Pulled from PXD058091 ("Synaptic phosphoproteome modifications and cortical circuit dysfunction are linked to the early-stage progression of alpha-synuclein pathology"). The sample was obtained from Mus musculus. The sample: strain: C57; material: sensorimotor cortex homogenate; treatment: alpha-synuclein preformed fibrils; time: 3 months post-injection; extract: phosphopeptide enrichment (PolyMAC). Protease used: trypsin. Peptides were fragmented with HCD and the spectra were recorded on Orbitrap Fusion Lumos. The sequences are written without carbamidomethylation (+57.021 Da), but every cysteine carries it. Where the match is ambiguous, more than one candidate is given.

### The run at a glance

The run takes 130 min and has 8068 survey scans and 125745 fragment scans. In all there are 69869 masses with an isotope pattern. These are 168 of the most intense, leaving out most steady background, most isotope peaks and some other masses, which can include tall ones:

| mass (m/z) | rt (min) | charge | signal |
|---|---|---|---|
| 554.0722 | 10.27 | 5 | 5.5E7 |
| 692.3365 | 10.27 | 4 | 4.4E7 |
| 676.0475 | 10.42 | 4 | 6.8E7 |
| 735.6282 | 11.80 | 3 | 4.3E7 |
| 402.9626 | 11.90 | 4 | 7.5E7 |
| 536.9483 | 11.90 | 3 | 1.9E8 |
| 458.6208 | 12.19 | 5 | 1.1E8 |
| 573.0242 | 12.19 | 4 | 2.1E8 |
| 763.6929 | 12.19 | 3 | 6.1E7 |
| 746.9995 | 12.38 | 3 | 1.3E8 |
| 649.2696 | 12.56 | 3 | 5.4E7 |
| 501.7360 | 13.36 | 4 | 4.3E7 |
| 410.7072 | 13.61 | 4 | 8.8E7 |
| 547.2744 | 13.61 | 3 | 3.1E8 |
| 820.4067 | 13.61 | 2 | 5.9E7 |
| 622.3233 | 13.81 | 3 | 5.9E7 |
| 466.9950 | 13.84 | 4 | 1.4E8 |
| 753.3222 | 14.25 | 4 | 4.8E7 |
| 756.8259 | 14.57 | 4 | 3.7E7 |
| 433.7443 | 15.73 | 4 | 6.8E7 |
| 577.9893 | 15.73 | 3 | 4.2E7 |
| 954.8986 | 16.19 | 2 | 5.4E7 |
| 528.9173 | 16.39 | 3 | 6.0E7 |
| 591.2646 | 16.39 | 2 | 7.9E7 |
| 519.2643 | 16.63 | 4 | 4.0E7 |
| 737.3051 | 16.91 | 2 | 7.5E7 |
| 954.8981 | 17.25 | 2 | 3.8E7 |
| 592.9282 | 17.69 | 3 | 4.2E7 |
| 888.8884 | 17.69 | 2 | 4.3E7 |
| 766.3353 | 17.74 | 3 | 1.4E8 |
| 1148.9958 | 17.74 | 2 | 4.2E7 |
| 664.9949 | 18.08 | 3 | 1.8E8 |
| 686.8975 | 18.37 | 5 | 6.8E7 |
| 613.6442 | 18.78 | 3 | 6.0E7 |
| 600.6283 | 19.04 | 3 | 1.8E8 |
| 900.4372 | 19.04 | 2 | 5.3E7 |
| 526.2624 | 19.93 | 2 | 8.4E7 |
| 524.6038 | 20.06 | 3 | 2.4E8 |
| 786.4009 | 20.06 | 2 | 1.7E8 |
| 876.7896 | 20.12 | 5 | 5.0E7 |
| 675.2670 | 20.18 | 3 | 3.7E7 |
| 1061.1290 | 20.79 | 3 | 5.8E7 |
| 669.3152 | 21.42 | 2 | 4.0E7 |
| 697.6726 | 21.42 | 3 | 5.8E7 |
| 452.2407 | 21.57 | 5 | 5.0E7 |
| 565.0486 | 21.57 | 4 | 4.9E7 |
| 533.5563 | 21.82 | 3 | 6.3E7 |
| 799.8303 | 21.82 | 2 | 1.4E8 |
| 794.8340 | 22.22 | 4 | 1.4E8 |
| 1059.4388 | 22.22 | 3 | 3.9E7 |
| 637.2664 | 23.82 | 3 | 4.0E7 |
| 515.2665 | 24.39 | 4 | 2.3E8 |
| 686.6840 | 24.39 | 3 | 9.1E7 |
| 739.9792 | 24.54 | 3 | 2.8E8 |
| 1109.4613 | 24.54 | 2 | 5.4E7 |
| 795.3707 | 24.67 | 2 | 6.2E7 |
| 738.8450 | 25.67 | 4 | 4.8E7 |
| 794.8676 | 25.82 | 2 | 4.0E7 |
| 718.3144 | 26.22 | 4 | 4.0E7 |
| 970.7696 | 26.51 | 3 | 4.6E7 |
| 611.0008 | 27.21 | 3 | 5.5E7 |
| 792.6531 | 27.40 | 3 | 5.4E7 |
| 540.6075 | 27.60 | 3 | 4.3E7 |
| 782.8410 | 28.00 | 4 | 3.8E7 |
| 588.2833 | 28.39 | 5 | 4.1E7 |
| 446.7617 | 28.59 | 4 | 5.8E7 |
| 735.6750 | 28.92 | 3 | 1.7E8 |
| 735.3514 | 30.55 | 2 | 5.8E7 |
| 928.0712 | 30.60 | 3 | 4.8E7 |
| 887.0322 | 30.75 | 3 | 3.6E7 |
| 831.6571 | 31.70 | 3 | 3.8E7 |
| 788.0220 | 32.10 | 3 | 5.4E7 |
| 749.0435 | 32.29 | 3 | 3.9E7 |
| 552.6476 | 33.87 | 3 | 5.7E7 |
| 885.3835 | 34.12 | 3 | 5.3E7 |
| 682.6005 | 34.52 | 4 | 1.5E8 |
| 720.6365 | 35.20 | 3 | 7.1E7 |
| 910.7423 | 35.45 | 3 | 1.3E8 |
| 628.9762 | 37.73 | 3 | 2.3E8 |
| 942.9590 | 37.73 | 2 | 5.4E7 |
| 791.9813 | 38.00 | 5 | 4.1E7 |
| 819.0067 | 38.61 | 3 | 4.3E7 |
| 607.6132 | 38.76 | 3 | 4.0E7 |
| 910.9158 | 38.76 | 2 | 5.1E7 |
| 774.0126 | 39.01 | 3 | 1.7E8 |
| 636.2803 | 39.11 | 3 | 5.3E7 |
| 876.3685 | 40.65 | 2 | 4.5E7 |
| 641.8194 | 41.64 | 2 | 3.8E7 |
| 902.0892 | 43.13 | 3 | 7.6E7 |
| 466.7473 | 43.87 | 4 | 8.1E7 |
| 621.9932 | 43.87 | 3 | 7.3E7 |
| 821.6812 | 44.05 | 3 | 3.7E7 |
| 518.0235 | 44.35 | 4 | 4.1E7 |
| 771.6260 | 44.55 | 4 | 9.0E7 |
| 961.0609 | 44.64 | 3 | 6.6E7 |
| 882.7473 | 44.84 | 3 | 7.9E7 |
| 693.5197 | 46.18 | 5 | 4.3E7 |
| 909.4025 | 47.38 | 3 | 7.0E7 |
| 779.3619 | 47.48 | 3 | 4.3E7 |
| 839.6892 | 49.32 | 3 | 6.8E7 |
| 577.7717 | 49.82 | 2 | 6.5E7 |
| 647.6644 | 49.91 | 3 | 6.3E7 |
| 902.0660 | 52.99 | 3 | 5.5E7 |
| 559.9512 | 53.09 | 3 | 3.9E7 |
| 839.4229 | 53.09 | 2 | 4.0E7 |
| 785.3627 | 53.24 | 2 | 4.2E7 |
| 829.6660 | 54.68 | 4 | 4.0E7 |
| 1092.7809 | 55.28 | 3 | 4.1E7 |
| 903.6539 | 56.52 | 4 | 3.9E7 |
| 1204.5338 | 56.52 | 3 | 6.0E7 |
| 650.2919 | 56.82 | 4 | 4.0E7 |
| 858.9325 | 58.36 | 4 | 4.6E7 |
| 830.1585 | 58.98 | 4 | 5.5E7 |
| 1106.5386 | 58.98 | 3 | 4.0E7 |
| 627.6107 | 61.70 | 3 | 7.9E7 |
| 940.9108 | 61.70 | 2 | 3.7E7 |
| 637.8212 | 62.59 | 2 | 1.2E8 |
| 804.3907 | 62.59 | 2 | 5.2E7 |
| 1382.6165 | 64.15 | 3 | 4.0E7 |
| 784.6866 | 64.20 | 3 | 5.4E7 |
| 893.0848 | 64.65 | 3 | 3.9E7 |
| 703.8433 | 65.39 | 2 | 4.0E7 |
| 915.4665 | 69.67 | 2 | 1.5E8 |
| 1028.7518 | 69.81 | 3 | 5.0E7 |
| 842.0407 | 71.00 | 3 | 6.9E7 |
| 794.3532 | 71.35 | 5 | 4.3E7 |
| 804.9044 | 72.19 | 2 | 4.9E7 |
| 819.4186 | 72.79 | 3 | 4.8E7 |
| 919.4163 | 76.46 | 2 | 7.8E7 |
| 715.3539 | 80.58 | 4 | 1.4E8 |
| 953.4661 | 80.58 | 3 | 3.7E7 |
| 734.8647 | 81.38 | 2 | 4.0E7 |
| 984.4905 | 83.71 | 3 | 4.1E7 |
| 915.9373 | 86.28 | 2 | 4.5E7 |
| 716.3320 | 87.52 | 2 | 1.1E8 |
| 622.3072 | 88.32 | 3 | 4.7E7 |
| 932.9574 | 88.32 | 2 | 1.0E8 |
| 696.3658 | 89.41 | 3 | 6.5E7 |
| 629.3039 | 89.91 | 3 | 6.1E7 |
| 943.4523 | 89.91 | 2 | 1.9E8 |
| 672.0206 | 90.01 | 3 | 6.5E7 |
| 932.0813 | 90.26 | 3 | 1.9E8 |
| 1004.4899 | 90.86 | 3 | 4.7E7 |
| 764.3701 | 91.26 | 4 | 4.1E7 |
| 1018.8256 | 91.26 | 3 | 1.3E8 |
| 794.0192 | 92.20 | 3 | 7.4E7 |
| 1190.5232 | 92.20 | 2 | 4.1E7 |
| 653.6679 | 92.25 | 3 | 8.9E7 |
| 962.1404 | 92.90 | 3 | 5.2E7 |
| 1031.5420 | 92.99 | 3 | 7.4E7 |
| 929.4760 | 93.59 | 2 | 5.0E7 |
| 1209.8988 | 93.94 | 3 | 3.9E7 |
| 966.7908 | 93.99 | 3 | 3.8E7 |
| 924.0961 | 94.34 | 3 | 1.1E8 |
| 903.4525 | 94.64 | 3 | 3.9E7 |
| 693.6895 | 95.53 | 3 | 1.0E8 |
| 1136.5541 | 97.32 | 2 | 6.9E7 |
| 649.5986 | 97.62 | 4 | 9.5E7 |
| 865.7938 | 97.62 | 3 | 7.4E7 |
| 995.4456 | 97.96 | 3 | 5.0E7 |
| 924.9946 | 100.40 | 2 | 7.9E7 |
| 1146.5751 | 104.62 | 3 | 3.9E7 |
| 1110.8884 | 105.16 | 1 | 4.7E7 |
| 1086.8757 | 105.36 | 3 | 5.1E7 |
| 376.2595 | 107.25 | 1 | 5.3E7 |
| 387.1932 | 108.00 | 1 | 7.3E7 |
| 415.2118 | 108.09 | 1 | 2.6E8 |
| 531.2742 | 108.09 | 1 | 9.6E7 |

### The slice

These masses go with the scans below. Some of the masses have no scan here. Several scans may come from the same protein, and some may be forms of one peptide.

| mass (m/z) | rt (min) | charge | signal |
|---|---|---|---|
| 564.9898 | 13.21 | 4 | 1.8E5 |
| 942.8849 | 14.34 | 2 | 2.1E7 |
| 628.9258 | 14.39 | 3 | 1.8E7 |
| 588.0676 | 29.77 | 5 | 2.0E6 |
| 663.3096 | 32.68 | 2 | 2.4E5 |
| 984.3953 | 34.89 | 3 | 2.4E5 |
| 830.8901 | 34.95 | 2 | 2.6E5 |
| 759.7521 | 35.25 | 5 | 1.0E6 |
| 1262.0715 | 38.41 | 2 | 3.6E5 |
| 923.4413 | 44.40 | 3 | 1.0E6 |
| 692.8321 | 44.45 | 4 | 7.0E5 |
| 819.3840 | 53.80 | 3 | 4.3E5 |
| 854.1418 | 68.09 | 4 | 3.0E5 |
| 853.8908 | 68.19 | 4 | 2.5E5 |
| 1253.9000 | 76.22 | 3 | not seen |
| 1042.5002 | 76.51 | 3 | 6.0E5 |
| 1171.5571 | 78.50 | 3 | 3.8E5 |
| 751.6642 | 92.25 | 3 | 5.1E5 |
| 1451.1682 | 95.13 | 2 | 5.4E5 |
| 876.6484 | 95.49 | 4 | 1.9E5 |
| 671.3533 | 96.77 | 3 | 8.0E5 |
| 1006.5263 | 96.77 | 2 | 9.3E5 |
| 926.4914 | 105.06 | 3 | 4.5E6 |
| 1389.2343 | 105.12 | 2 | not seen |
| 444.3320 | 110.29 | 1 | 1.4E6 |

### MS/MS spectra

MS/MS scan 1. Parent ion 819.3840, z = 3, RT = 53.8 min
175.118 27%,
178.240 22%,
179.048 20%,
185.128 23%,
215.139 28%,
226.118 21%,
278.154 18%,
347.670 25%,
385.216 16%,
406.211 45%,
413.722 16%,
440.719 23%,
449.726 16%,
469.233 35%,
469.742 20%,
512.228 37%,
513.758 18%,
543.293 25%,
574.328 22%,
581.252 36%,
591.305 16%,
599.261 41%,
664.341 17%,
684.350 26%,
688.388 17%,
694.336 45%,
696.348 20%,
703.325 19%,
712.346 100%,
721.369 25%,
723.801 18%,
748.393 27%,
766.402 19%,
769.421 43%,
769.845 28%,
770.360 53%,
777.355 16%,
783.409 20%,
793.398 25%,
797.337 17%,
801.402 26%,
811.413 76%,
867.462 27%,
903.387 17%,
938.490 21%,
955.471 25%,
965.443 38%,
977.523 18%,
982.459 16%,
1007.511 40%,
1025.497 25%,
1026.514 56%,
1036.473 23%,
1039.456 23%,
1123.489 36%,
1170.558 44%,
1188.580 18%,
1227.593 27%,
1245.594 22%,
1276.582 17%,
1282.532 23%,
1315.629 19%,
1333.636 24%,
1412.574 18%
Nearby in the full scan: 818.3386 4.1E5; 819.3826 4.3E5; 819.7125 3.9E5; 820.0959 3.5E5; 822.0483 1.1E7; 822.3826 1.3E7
Sequence: HGSMVSLVSGASGYSATSTSS[Phospho]FKK
Probability: 45%
Other contenders: HGSMVSLVSGASGYSATSTS[Phospho]SFKK - 25%; HGSMVSLVSGASGYSATST[Phospho]SSFKK - 15%; other - 15%
The fragments leave the site open.
Peak identities for the leading candidate: b7-H2O++ (347.670), b8++ (406.211), b9-H2O++ (440.719), b9++ (449.726), b10-H2O++ (469.233), b5+ (512.228), b11++ (513.758), b6-H2O+ (581.252), b6+ (599.261), a7+ (684.350), b7-H2O+ (694.336), b7+ (712.346), y7-H3PO4+ (766.402), y6+ (777.355), b8-H2O+ (793.398), b8+ (811.413), y8-H3PO4+ (867.462), y9-H3PO4+ (938.490), b10+ (955.471), y8+ (965.443), b11+ (1026.514), y9+ (1036.473), b13+ (1170.558), y11-H3PO4+ (1188.580), b14+ (1333.636)

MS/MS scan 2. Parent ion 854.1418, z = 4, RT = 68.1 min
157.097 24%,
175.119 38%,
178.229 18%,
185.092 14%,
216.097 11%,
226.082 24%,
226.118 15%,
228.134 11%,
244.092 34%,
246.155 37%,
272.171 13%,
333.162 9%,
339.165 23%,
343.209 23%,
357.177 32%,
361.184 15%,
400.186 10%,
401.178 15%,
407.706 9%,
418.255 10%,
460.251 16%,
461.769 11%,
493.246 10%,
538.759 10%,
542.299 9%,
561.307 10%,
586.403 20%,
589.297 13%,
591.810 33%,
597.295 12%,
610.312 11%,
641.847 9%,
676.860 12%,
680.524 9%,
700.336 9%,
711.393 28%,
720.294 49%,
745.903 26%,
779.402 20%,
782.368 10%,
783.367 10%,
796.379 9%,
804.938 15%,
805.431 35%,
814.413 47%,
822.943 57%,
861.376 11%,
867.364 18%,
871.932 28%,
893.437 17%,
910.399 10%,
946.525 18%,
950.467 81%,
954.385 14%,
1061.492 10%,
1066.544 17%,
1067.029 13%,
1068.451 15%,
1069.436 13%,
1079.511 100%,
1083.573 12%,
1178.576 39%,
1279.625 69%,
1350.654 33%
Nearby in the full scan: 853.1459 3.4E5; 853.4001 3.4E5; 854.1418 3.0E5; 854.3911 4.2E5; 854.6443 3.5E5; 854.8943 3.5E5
Sequence: REDGFDFSNEADSSIPGS[Phospho]PIQHGSTDLGIKR as its M+1 isotope
Probability: 80%
Other contenders: REDGFDFSN[Deamidated]EADSSIPGS[Phospho]PIQHGSTDLGIKR - 10%
The 1 Da shift has two readings: isotope or deamidation.
Peak identities for the leading candidate: y1+ (175.119), b3+ (401.178), y10++ (542.299), y5+ (586.403), y13++ (711.393), b6+ (720.294), y14-H3PO4++ (745.903), y22+++ (782.368), y15-H2O++ (814.413), y16-H3PO4++ (822.943), b7+ (867.364), y16++ (871.932), y9+ (946.525), b8+ (954.385), b9+ (1068.451), y10+ (1083.573)

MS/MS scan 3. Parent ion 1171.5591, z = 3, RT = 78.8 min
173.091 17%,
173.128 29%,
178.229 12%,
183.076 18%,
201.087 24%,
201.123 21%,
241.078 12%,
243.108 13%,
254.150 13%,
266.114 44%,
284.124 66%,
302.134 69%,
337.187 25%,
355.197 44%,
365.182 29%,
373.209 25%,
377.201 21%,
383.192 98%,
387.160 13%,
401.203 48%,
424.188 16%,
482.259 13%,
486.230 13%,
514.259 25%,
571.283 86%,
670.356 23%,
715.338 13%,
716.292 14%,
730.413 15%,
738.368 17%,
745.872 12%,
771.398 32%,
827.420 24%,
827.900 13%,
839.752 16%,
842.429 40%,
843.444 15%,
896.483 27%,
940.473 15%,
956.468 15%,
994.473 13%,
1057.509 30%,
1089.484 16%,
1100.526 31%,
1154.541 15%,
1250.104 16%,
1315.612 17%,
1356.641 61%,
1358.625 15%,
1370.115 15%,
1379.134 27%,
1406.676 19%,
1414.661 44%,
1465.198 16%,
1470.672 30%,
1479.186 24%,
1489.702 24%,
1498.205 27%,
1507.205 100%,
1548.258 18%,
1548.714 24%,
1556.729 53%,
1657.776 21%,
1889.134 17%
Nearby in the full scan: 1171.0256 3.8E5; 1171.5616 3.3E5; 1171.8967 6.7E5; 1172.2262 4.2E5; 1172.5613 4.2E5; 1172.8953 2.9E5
Sequence: EATVVGQAEEATVDRAEEATVGQAEEATVGHTEK
Probability: 90%
Peak identities: a2+ (173.091), int TV-CO (173.128), b2-H2O+ (183.076), b2+ (201.087), int TV (201.123), b3-H2O+ (284.124), b3+ (302.134), a4+ (373.209), y3+ (377.201), b4-H2O+ (383.192), b4+ (401.203), b5-H2O+ (482.259), int RAEE (486.230), y4+ (514.259), y5+ (571.283), y6+ (670.356), b8-H2O+ (738.368), y7+ (771.398), y8+ (842.429), y10+ (1100.526), y11-NH3+ (1154.541), y24++ (1250.104), y13+ (1356.641), y26-H2O++ (1370.115), y26++ (1379.134), y27++ (1414.661), y29-H2O++ (1498.205), y29++ (1507.205), b15+ (1556.729)

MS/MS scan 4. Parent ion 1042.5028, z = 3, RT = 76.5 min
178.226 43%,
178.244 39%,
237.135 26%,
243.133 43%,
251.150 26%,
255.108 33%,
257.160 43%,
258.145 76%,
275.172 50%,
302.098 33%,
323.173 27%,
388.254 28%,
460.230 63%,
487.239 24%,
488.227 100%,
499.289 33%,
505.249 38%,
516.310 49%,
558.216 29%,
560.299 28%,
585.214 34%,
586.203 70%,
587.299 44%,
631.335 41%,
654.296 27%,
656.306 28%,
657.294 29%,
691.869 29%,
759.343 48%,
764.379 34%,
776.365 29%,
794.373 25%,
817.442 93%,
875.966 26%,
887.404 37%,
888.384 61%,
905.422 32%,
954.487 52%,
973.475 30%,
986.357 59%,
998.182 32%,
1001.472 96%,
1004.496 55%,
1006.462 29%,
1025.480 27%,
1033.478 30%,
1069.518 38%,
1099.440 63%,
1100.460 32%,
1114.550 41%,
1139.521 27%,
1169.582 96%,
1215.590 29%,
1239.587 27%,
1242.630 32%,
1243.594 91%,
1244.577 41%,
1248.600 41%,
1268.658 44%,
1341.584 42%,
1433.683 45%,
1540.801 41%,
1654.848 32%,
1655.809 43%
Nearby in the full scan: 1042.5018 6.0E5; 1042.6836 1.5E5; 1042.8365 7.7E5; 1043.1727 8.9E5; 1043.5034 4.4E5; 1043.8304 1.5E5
Sequence: QGS[Phospho]LHVGDEILEINGTNVTNHSVDQLQK
Probability: 90%
Peak identities: b3-H3PO4+ (255.108), y2-H2O+ (257.160), y2-NH3+ (258.145), y2+ (275.172), int GDE (302.098), y3+ (388.254), y4-NH3+ (499.289), b5-H3PO4+ (505.249), y4+ (516.310), b5-H2O+ (585.214), b5-NH3+ (586.203), y5+ (631.335), b8-H3PO4+ (776.365), y7+ (817.442), b9-H3PO4+ (905.422), y8+ (954.487), b9-NH3+ (986.357), b10-NH3+ (1099.440), y10+ (1169.582), b23-NH3++ (1239.587), y11+ (1268.658), b12-NH3+ (1341.584), y14+ (1540.801)

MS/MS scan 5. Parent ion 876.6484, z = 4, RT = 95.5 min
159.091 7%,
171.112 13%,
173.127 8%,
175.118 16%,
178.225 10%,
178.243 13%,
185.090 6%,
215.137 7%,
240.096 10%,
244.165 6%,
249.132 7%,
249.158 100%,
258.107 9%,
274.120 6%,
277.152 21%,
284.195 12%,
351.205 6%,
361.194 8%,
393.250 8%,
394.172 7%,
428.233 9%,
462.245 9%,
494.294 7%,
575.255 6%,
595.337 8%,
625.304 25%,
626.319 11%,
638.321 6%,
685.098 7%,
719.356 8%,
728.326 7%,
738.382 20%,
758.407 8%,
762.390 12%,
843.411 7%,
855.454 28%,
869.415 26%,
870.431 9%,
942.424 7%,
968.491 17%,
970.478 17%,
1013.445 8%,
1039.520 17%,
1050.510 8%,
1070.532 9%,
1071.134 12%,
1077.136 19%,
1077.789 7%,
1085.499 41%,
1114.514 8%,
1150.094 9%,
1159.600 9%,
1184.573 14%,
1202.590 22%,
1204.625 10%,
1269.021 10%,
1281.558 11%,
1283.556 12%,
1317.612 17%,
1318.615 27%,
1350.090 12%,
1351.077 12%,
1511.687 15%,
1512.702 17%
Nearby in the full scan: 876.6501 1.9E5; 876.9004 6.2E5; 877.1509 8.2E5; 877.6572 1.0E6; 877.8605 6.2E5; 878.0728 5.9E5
Sequence: YIEQATVHSSMNEMLEEGHDYAVMLYTWR
Probability: 90%
Peak identities: W immonium (159.091), y1+ (175.118), a2+ (249.158), b2+ (277.152), y2+ (361.194), y3+ (462.245), y4+ (625.304), y5+ (738.382), y6+ (869.415), y7+ (968.491), y8+ (1039.520), y9-H2O+ (1184.573), y9+ (1202.590), y21++ (1281.558), y10+ (1317.612), y10+ isotope (1318.615), y22++ (1350.090), y12+ (1511.687), y12+ isotope (1512.702)

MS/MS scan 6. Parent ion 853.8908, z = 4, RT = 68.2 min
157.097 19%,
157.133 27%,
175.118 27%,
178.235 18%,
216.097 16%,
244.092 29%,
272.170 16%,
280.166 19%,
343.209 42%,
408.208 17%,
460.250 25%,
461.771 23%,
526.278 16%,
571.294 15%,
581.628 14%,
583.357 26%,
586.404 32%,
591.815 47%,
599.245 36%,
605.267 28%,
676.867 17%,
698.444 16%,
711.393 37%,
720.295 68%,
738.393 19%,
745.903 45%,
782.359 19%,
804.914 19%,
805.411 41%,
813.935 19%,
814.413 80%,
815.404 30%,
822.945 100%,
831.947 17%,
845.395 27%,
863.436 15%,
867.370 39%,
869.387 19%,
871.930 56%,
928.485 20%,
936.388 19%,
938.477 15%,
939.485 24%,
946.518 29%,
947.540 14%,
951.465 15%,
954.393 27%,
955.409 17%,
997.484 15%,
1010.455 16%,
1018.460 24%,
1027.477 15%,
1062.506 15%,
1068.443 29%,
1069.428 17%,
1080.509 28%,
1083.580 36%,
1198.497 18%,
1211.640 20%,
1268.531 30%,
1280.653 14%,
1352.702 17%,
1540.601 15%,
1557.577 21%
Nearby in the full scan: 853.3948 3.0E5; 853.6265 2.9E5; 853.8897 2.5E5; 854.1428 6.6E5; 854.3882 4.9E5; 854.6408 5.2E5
Sequence: REDGFDFSNEADSSIPGS[Phospho]PIQHGSTDLGIKR
Probability: 99%
Peak identities: y1+ (175.118), int NE-CO (216.097), int NE (244.092), y16+++ (581.628), y5+ (586.404), b10++ (599.245), b5+ (605.267), y13++ (711.393), b6+ (720.295), y14-H3PO4++ (745.903), y15-H2O++ (814.413), y16-H3PO4++ (822.945), y16-NH3++ (863.436), b7+ (867.370), y16++ (871.930), y17++ (928.485), b8-H2O+ (936.388), y9+ (946.518), b8+ (954.393), b9+ (1068.443), y10+ (1083.580), y11+ (1211.640), b11+ (1268.531), b14-NH3+ (1540.601)

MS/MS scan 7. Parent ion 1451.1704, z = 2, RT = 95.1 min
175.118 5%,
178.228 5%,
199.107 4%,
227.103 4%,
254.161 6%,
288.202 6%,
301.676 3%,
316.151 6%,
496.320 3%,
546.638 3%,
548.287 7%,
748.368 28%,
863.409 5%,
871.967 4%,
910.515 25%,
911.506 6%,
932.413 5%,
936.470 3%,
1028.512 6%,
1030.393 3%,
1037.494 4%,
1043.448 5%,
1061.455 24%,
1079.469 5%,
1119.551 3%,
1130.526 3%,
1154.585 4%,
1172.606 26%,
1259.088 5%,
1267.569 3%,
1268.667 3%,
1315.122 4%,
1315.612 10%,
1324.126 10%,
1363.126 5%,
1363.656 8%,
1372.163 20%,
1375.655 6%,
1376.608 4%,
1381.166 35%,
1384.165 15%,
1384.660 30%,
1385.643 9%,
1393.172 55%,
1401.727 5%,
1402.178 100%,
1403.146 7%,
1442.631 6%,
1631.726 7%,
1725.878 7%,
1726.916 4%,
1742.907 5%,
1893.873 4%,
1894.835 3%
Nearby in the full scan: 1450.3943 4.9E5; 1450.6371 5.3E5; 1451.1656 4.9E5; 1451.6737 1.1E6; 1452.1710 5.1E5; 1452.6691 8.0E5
Sequence: RPLFLAPDFDRWLDES[Phospho]DAEMELR
Probability: 99%
Peak identities: y1+ (175.118), b2+ (254.161), y2+ (288.202), y4+ (548.287), y6+ (748.368), y7+ (863.409), b14++ (871.967), b8+ (910.515), y8-H3PO4+ (932.413), b15++ (936.470), b17-H3PO4++ (1028.512), y8+ (1030.393), y9-H3PO4+ (1061.455), b10-H2O+ (1154.585), b10+ (1172.606), b22-H3PO4++ (1315.122), y22-H3PO4++ (1324.126), parent-H3PO4++ (1402.178), parent-NH3++ (1442.631), y13-H3PO4+ (1631.726), b14-NH3+ (1725.878), b14+ (1742.907), y15-H3PO4+ (1893.873)

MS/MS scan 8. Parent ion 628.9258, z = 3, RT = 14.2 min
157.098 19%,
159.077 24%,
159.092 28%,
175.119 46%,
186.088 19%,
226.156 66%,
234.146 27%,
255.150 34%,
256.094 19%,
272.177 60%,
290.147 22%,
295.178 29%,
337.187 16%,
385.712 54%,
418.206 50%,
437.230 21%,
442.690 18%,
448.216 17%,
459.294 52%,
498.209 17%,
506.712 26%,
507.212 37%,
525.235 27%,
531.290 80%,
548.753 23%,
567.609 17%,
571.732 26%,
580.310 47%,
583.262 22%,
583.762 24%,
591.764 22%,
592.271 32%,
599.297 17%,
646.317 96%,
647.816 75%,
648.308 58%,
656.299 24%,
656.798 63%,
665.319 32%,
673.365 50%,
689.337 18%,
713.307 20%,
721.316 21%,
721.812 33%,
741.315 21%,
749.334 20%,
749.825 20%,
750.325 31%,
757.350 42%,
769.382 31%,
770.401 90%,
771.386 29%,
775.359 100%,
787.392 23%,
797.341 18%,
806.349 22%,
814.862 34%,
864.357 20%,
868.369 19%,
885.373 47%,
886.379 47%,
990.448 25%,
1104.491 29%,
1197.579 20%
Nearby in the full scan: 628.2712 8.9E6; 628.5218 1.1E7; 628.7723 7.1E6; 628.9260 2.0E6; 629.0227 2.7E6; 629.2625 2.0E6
Sequence: GTDDS[Phospho]PKNSQEDLQDR
Probability: 99%
Peak identities: b2+ (159.077), y1+ (175.119), b3-H2O+ (256.094), y2+ (290.147), y3+ (418.206), b9-H3PO4++ (442.690), y4+ (531.290), y5+ (646.317), y11++ (665.319), b14-H3PO4++ (749.334), y6-H2O+ (757.350), y6+ (775.359), b8-H3PO4+ (797.341), y14-H3PO4++ (814.862), y8+ (990.448), y9+ (1104.491)

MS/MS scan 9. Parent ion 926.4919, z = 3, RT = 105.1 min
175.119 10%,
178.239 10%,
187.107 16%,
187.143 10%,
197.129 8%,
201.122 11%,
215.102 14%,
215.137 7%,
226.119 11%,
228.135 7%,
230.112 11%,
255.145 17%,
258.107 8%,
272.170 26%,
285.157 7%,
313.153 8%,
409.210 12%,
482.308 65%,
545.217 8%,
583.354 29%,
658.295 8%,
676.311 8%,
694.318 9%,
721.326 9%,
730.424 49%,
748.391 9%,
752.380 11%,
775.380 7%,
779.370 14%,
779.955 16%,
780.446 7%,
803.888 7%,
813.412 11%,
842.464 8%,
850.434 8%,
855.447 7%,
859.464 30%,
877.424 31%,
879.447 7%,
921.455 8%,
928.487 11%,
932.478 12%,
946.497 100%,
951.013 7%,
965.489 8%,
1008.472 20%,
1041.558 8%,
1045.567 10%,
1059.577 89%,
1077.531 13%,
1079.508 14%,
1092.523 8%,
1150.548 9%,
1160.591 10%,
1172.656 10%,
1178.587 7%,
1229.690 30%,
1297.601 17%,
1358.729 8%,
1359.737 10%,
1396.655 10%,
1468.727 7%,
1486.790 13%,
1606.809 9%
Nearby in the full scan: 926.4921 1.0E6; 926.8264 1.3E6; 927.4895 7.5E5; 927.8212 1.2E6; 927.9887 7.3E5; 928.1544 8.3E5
Sequence: GMGSTFIVQGVTLGAEGIISEFTPLPR
Probability: 99%
Peak identities: y1+ (175.119), int TL-CO (187.143), int TL-H2O (197.129), int VT (201.122), int TL (215.137), int VQ (228.135), y2-NH3+ (255.145), int GAE (258.107), y2+ (272.170), int VQG (285.157), y4+ (482.308), y5+ (583.354), b7-H2O+ (676.311), b7+ (694.318), y6+ (730.424), b8-H2O+ (775.380), y16-NH3++ (842.464), y7+ (859.464), b9+ (921.455), y8-H2O+ (928.487), y8+ (946.497), y9-H2O+ (1041.558), y9+ (1059.577), b11+ (1077.531), b12-H2O+ (1160.591), y10+ (1172.656), b12+ (1178.587), y11+ (1229.690), y12+ (1358.729), y12+ isotope (1359.737), y14+ (1486.790)

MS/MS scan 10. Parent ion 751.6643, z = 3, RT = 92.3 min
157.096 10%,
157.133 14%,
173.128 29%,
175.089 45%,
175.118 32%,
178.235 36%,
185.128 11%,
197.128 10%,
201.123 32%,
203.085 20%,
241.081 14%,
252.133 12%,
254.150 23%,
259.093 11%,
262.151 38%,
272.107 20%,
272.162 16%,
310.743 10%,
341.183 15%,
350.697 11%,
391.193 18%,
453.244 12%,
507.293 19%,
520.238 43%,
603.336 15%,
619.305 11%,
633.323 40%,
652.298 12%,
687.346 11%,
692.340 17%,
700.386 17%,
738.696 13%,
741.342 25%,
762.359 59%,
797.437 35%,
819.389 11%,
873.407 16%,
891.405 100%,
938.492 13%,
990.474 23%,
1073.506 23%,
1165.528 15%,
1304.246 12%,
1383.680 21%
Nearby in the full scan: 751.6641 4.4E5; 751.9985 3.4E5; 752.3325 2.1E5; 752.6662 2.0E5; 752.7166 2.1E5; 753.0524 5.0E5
Sequence: AMSIAS[Phospho]ILTNT[Phospho]VEELEESR
Probability: 20%
Other contenders: AMSIAS[Phospho]ILT[Phospho]NTVEELEESR - 15%; AMS[Phospho]IAS[Phospho]ILTNTVEELEESR - 15%; AMS[Phospho]IASILT[Phospho]NTVEELEESR - 15%; other - 35%
The fragments leave the site open.
Peak identities for the leading candidate: int IA-CO (157.133), int SI-CO (173.128), a2+ (175.089), y1+ (175.118), int IA (185.128), int SI (201.123), b2+ (203.085), int EE-H2O (241.081), int SIA-H2O (254.150), int EE (259.093), y2+ (262.151), b3-H2O+ (272.107), int SIA (272.162), y3+ (391.193), y4+ (520.238), y5+ (633.323), y6+ (762.359), y7+ (891.405), y8+ (990.474), y9-H3PO4+ (1073.506), b11-H3PO4+ (1165.528)

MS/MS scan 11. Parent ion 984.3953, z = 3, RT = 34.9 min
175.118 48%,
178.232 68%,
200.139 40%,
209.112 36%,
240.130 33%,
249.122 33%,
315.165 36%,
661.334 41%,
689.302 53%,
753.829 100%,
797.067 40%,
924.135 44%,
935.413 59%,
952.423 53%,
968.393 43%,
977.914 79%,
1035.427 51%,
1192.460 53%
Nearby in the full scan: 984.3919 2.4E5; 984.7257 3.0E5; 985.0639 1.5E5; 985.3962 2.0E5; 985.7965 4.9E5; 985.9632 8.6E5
Sequence: AKDVGS[Phospho]ENDFADDEHSTFEDNESRR as its M+1 isotope
Probability: 50%
Other contenders: AKDVGS[Phospho]EN[Deamidated]DFADDEHSTFEDNESRR - 40%
The 1 Da shift has two readings: isotope or deamidation.
Peak identities for the leading candidate: y1+ (175.118), b2+ (200.139), int TF (249.122), b3+ (315.165), y5+ (661.334), y11++ (689.302), y12++ (753.829), y16++ (977.914), y17++ (1035.427)

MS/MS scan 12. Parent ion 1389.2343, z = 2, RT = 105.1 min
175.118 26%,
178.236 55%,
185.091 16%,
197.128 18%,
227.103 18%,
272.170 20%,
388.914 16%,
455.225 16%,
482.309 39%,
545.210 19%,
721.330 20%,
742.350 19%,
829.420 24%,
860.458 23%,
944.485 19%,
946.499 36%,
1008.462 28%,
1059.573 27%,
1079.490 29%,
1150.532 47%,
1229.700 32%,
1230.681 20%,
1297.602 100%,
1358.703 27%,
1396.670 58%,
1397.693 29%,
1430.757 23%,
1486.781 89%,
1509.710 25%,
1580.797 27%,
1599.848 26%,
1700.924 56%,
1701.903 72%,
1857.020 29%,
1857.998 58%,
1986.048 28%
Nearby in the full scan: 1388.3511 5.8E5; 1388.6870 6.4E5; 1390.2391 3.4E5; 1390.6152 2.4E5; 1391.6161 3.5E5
Same neutral mass as scan 9, in a different charge state and at about the same time. Recurring here: that scan's y1+, y2+, y4+, y8+, y9+, y11+ and y14+.
Sequence: GMGSTFIVQGVTLGAEGIISEFTPLPR
Probability: 90%
Peak identities: y1+ (175.118), y2+ (272.170), y4+ (482.309), y8+ (946.499), y9+ (1059.573), y11+ (1229.700), y14+ (1486.781), y15+ (1599.848), y16+ (1700.924), y18+ (1857.020)
Likely co-fragmented peptide: DVVDYSEENFAIVFAAMGVNMETAR, 2+, precursor 1389.65. Ions: y6+ (721.330), y9+ (1008.462), y10+ (1079.490), y11+ (1150.532), y12+ (1297.602), y13+ (1396.670), y15+ (1580.797)

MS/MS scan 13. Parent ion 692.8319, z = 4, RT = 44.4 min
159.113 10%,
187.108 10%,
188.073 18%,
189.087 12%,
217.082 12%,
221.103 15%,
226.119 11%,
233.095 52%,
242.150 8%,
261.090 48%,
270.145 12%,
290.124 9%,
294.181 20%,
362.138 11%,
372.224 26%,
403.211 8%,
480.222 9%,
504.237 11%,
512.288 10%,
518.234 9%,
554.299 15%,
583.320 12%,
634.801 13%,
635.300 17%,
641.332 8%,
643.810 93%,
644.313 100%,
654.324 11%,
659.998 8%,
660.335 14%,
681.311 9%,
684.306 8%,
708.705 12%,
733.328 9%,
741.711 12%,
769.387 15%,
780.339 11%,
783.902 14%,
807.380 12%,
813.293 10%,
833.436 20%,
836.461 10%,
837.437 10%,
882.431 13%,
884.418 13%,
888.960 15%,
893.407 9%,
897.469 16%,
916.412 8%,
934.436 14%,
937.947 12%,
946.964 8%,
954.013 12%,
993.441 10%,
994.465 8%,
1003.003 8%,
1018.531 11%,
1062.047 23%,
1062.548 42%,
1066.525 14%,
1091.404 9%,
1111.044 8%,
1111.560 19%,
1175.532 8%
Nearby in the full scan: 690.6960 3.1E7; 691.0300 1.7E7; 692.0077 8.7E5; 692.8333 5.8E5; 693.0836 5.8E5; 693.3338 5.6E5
Sequence: METSVSEIQVETKDEKGPVAAS[Phospho]PQK
Probability: 99%
Peak identities: a2+ (233.095), int VAA (242.150), b2+ (261.090), b3+ (362.138), y3+ (372.224), y5-H3PO4+ (512.288), y6-H3PO4+ (583.320), y15-H3PO4++ (783.902), y16-H3PO4++ (833.436), y9-H3PO4+ (836.461), y16++ (882.431), y17-H3PO4++ (897.469), y9+ (934.436), y18-H3PO4++ (954.013), y18++ (1003.003), y19-H3PO4++ (1018.531), y20-H3PO4++ (1062.047), y20-H3PO4++ isotope (1062.548), y20++ (1111.044)

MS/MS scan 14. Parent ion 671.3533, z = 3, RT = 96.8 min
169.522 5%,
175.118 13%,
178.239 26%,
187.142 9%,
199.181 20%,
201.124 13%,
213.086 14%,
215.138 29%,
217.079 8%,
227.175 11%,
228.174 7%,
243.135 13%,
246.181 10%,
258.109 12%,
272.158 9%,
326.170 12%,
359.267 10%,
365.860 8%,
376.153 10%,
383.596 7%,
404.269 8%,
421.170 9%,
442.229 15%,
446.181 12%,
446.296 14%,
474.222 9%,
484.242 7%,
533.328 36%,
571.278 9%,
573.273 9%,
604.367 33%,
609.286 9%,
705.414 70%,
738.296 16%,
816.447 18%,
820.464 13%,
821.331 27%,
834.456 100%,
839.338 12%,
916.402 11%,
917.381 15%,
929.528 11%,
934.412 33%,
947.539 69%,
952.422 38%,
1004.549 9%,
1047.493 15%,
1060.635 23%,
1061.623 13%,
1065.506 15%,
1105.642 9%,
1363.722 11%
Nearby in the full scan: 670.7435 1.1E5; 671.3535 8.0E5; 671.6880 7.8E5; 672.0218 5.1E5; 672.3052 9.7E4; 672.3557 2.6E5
Sequence: TSEQYETLLIETASSLVK
Probability: 99%
Peak identities: int LL-CO (199.181), int SL (201.124), y4-NH3++ (215.138), int LL (227.175), int IE (243.135), y2+ (246.181), int EQ (258.109), y3+ (359.267), int EQY (421.170), y4+ (446.296), y5+ (533.328), y6+ (604.367), y7+ (705.414), b6+ (738.296), y8-H2O+ (816.447), b7-H2O+ (821.331), y8+ (834.456), b7+ (839.338), y9-H2O+ (929.528), b8-H2O+ (934.412), y9+ (947.539), b8+ (952.422), b9-H2O+ (1047.493), y10+ (1060.635), b9+ (1065.506)

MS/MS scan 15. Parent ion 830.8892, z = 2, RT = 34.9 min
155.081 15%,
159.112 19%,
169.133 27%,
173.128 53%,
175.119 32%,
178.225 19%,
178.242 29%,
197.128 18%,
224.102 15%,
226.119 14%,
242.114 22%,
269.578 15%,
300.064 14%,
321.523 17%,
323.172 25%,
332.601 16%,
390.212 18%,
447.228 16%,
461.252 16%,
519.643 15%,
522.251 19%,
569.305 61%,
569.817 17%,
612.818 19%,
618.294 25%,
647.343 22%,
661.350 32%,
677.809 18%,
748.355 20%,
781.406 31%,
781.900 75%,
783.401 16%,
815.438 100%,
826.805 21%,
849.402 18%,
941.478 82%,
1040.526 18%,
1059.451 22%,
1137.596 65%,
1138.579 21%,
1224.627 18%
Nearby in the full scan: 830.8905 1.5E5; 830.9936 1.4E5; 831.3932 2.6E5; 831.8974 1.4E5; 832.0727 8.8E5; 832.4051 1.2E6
Sequence: GPSPSPVGS[Phospho]PASVAQSR
Probability: 99%
Peak identities: b2+ (155.081), int PV-CO (169.133), y1+ (175.119), int PV (197.128), b3-H2O+ (224.102), b3+ (242.114), y3+ (390.212), y4+ (461.252), y12-H3PO4++ (569.305), y13-H3PO4++ (612.818), y12++ (618.294), y6+ (647.343), y14-H3PO4++ (661.350), b9-H3PO4+ (748.355), parent-H3PO4++ (781.900), y8+ (815.438), y10-H3PO4+ (941.478), y12-H3PO4+ (1137.596), y13-H3PO4+ (1224.627)

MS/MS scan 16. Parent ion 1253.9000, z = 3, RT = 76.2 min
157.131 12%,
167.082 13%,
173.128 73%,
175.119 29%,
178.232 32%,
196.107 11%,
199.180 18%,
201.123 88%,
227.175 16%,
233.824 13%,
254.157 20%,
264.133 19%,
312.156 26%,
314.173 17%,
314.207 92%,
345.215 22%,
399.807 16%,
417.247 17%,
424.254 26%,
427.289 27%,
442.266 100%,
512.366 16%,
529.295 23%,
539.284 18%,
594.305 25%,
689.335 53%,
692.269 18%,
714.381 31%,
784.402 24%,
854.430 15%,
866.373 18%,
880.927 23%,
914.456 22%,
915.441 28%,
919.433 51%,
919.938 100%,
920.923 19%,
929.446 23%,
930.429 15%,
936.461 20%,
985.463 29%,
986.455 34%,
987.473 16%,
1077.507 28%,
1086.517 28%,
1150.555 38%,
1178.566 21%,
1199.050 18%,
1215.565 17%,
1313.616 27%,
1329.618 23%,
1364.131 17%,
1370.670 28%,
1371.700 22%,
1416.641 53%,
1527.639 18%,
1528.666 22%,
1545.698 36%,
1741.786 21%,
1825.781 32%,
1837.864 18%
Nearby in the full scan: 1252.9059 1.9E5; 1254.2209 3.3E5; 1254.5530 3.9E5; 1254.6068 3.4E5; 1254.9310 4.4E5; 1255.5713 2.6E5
Sequence: RPYTGNPQYTYNNWS[Phospho]PPVQSNETSNGYFLER
Probability: 70%
Other contenders: RPYTGNPQYTY[Phospho]NNWSPPVQSNETSNGYFLER - 15%
The fragments leave the site open.
Peak identities for the leading candidate: y1+ (175.119), b2+ (254.157), y3+ (417.247), b6+ (689.335), y6+ (784.402), b8+ (914.456), y16++ (919.433), y16++ isotope (919.938), y8+ (985.463), b9+ (1077.507), y9+ (1086.517), b10+ (1178.566), y10+ (1215.565), y11+ (1329.618), y12+ (1416.641), y25-NH3++ (1527.639), y16+ (1837.864)

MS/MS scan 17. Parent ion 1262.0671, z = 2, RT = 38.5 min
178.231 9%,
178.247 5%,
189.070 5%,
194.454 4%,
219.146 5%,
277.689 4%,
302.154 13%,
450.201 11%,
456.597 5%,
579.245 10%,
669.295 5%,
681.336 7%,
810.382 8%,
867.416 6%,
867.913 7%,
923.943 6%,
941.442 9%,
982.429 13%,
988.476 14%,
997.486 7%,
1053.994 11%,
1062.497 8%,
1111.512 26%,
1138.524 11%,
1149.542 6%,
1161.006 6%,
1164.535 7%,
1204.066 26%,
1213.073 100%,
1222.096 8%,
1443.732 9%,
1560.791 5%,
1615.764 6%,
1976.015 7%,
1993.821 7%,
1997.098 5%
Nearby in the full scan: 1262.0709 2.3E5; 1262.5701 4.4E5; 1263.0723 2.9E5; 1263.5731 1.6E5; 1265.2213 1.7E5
Sequence: GMIIEHEGDRPAS[Phospho]KTEIEMDGK
Probability: 60%
Other contenders: GMIIEHEGDRPASKT[Phospho]EIEMDGK - 40%
The fragments leave the site open.
Peak identities for the leading candidate: b2+ (189.070), b3+ (302.154), y4+ (450.201), y5+ (579.245), b6+ (681.336), b7+ (810.382), b8+ (867.416), y17-H3PO4++ (941.442), b9+ (982.429), b18-H3PO4++ (988.476), b19-H3PO4++ (1053.994), y19-H3PO4++ (1062.497), y19++ (1111.512), b10+ (1138.524), parent-H3PO4++ (1213.073), y13-H3PO4+ (1443.732), y15-H3PO4+ (1615.764)

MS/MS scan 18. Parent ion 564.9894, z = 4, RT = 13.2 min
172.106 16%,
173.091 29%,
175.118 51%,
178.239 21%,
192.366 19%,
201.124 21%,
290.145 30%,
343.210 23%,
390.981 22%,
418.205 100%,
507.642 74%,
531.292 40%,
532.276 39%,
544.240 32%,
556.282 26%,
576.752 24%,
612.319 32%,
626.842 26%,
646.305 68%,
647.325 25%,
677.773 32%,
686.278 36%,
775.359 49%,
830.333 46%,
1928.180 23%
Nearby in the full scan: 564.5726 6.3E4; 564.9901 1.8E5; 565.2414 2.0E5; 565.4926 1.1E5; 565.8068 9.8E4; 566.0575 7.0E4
Compared with scan 8, this peptide measures about 372.17 Da heavier. Shared peaks include scan 8's y1+, y2+, y3+, y4+, y5+ and y6+.
Sequence: TDRGTDDS[Phospho]PKNSQEDLQDR
Probability: 65%
Other contenders: T[Phospho]DRGTDDSPKNSQEDLQDR - 15%; TDRGT[Phospho]DDSPKNSQEDLQDR - 10%
The fragments leave the site open.
Peak identities for the leading candidate: y1+ (175.118), y2+ (290.145), y3+ (418.205), y4+ (531.292), y9-NH3++ (544.240), y5+ (646.305), b12++ (677.773), y6+ (775.359), b8-H3PO4+ (830.333)

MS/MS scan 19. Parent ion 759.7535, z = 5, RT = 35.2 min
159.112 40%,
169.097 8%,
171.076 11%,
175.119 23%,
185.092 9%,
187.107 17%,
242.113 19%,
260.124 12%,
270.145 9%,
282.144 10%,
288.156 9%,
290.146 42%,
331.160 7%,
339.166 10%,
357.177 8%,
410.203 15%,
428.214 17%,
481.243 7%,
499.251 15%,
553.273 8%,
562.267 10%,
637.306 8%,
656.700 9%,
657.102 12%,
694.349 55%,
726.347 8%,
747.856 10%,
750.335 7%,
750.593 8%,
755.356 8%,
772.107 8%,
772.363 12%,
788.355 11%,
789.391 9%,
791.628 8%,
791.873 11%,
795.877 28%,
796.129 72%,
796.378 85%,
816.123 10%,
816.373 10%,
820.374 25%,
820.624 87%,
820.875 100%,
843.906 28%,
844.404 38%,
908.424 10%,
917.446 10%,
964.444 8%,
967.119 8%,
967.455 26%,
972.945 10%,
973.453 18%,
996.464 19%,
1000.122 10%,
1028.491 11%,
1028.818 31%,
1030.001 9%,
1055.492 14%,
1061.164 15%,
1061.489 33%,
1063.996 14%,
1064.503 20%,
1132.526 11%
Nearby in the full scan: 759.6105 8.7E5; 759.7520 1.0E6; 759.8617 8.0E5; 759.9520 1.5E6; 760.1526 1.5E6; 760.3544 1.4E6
Sequence: SVTSAAPPSPATTHQHSLEEPS[Phospho]N[Deamidated]GIRESAPSGKDDR
Probability: 70%
Other contenders: SVTSAAPPS[Phospho]PATTHQHSLEEPSNGIRESAPSGKDDR as its M+1 isotope - 10%; other - 20%
Peak identities for the leading candidate: a2+ (159.112), b2-H2O+ (169.097), y1+ (175.119), b2+ (187.107), int PSG (242.113), int TSA (260.124), b3-H2O+ (270.145), int PPS (282.144), b3+ (288.156), y2+ (290.146), int TSAA (331.160), y6++ (339.166), b4-H2O+ (357.177), b5-H2O+ (428.214), b6-H2O+ (499.251), b17+++ (553.273), y13++ (694.349), b17-NH3++ (820.875), y29+++ (1061.164), y10+ (1061.489), y20-H3PO4++ (1063.996), y20-H3PO4++ isotope (1064.503), y21-H3PO4++ (1132.526)

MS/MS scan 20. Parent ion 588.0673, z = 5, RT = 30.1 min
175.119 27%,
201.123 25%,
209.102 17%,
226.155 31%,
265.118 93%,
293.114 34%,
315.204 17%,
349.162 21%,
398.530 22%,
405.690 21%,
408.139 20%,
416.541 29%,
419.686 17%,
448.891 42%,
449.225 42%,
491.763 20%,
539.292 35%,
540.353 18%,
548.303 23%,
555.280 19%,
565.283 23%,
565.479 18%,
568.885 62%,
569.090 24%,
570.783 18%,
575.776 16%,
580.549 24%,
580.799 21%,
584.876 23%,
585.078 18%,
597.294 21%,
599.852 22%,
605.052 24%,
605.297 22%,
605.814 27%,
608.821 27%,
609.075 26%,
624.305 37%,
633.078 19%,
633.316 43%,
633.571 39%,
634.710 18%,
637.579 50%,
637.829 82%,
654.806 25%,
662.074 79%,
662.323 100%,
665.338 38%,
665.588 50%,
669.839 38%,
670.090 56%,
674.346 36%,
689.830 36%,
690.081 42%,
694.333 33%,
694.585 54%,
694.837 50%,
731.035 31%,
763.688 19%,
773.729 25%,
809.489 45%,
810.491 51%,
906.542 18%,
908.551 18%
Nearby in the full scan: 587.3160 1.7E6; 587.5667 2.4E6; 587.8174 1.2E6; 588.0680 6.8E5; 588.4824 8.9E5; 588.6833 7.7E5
Sequence: no peptide assigned

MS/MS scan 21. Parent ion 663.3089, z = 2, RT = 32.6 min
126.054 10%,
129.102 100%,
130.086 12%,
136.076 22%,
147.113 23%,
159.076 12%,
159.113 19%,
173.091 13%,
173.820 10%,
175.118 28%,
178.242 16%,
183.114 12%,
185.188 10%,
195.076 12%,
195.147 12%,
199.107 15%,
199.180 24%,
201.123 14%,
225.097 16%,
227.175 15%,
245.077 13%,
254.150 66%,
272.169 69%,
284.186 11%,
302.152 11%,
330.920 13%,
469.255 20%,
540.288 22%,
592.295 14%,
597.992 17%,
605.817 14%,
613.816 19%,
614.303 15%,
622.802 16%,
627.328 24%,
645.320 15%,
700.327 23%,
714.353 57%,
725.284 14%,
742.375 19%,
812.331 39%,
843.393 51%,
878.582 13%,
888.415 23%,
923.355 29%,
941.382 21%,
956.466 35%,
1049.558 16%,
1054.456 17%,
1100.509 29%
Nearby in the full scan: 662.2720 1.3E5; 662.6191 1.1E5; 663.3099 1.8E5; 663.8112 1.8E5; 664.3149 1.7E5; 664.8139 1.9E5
Sequence: ASLLESSAAGS[Phospho]PR
Probability: 99%
Peak identities: b2+ (159.076), y1+ (175.118), int SL-H2O (183.114), int LL-CO (199.180), int SL (201.123), int LL (227.175), b3-H2O+ (254.150), y2+ (272.169), y5-H3PO4+ (469.255), y6-H3PO4+ (540.288), y7-H3PO4+ (627.328), y8-H3PO4+ (714.353), y7+ (725.284), y8+ (812.331), y9-H3PO4+ (843.393), y9-H2O+ (923.355), y9+ (941.382), b11-H3PO4+ (956.466), b11+ (1054.456)

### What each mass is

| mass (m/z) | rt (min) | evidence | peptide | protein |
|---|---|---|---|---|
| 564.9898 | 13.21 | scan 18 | TDRGTDDS[Phospho]PKNSQEDLQDR (site uncertain) | Tceal3 (or a close relative) |
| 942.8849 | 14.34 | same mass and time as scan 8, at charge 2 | GTDDS[Phospho]PKNSQEDLQDR | Tceal3 (or a close relative) |
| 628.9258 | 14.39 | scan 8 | GTDDS[Phospho]PKNSQEDLQDR | Tceal3 (or a close relative) |
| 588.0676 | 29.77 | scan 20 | unknown | - |
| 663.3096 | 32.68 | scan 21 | ASLLESSAAGS[Phospho]PR | Akap5 |
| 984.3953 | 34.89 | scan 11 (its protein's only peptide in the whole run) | AKDVGS[Phospho]ENDFADDEHSTFEDNESRR as its M+1 isotope (uncertain) | Scn1a (rests on one peptide) |
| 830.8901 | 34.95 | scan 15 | GPSPSPVGS[Phospho]PASVAQSR | Arid1a |
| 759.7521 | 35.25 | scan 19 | SVTSAAPPSPATTHQHSLEEPS[Phospho]N[Deamidated]GIRESAPSGKDDR (uncertain) | Akap5, if the peptide is right |
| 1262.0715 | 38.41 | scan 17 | GMIIEHEGDRPAS[Phospho]KTEIEMDGK (site uncertain) | Slc8a1 |
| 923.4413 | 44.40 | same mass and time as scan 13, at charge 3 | METSVSEIQVETKDEKGPVAAS[Phospho]PQK | Akap5 |
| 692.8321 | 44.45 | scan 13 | METSVSEIQVETKDEKGPVAAS[Phospho]PQK | Akap5 |
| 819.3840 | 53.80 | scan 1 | HGSMVSLVSGASGYSATSTSS[Phospho]FKK (site uncertain) | Cert1 |
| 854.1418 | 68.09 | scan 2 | REDGFDFSNEADSSIPGS[Phospho]PIQHGSTDLGIKR as its M+1 isotope (uncertain) | Hycc2 |
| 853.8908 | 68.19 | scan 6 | REDGFDFSNEADSSIPGS[Phospho]PIQHGSTDLGIKR | Hycc2 |
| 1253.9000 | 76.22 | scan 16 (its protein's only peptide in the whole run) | RPYTGNPQYTYNNWS[Phospho]PPVQSNETSNGYFLER (site uncertain) | Usp9x (rests on one peptide) |
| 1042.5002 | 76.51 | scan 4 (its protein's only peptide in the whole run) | QGS[Phospho]LHVGDEILEINGTNVTNHSVDQLQK | Mpp1 (rests on one peptide) |
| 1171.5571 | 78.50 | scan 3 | EATVVGQAEEATVDRAEEATVGQAEEATVGHTEK | Akap5 |
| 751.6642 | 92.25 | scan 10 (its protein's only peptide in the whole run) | AMSIAS[Phospho]ILTNT[Phospho]VEELEESR (only a guess) | Scn1a, if the peptide is right (rests on one peptide) |
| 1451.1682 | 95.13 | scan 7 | RPLFLAPDFDRWLDES[Phospho]DAEMELR | Hacd3 |
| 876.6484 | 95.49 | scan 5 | YIEQATVHSSMNEMLEEGHDYAVMLYTWR | Cyfip2 |
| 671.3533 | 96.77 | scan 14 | TSEQYETLLIETASSLVK | Akap5 |
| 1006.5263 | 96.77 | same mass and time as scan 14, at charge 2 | TSEQYETLLIETASSLVK | Akap5 |
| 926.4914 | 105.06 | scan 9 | GMGSTFIVQGVTLGAEGIISEFTPLPR | Slc25a46 |
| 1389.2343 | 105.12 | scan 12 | GMGSTFIVQGVTLGAEGIISEFTPLPR | Slc25a46 |
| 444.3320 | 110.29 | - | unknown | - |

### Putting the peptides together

- Scans 3, 13, 14 and 21: 4 peptides of A-kinase anchor protein 5 (Akap5, D3YVF0). These scans cover residues 1-25, 241-253, 425-458 and 702-719 of its 745 residues. Scan 19 may belong here too.
- Scans 8 and 18: 2 peptides of Transcription elongation factor A protein-like 3 (Tceal3, Q8R0A5). These scans cover residues 113-131 of its 200 residues. Each could also come from a close relative.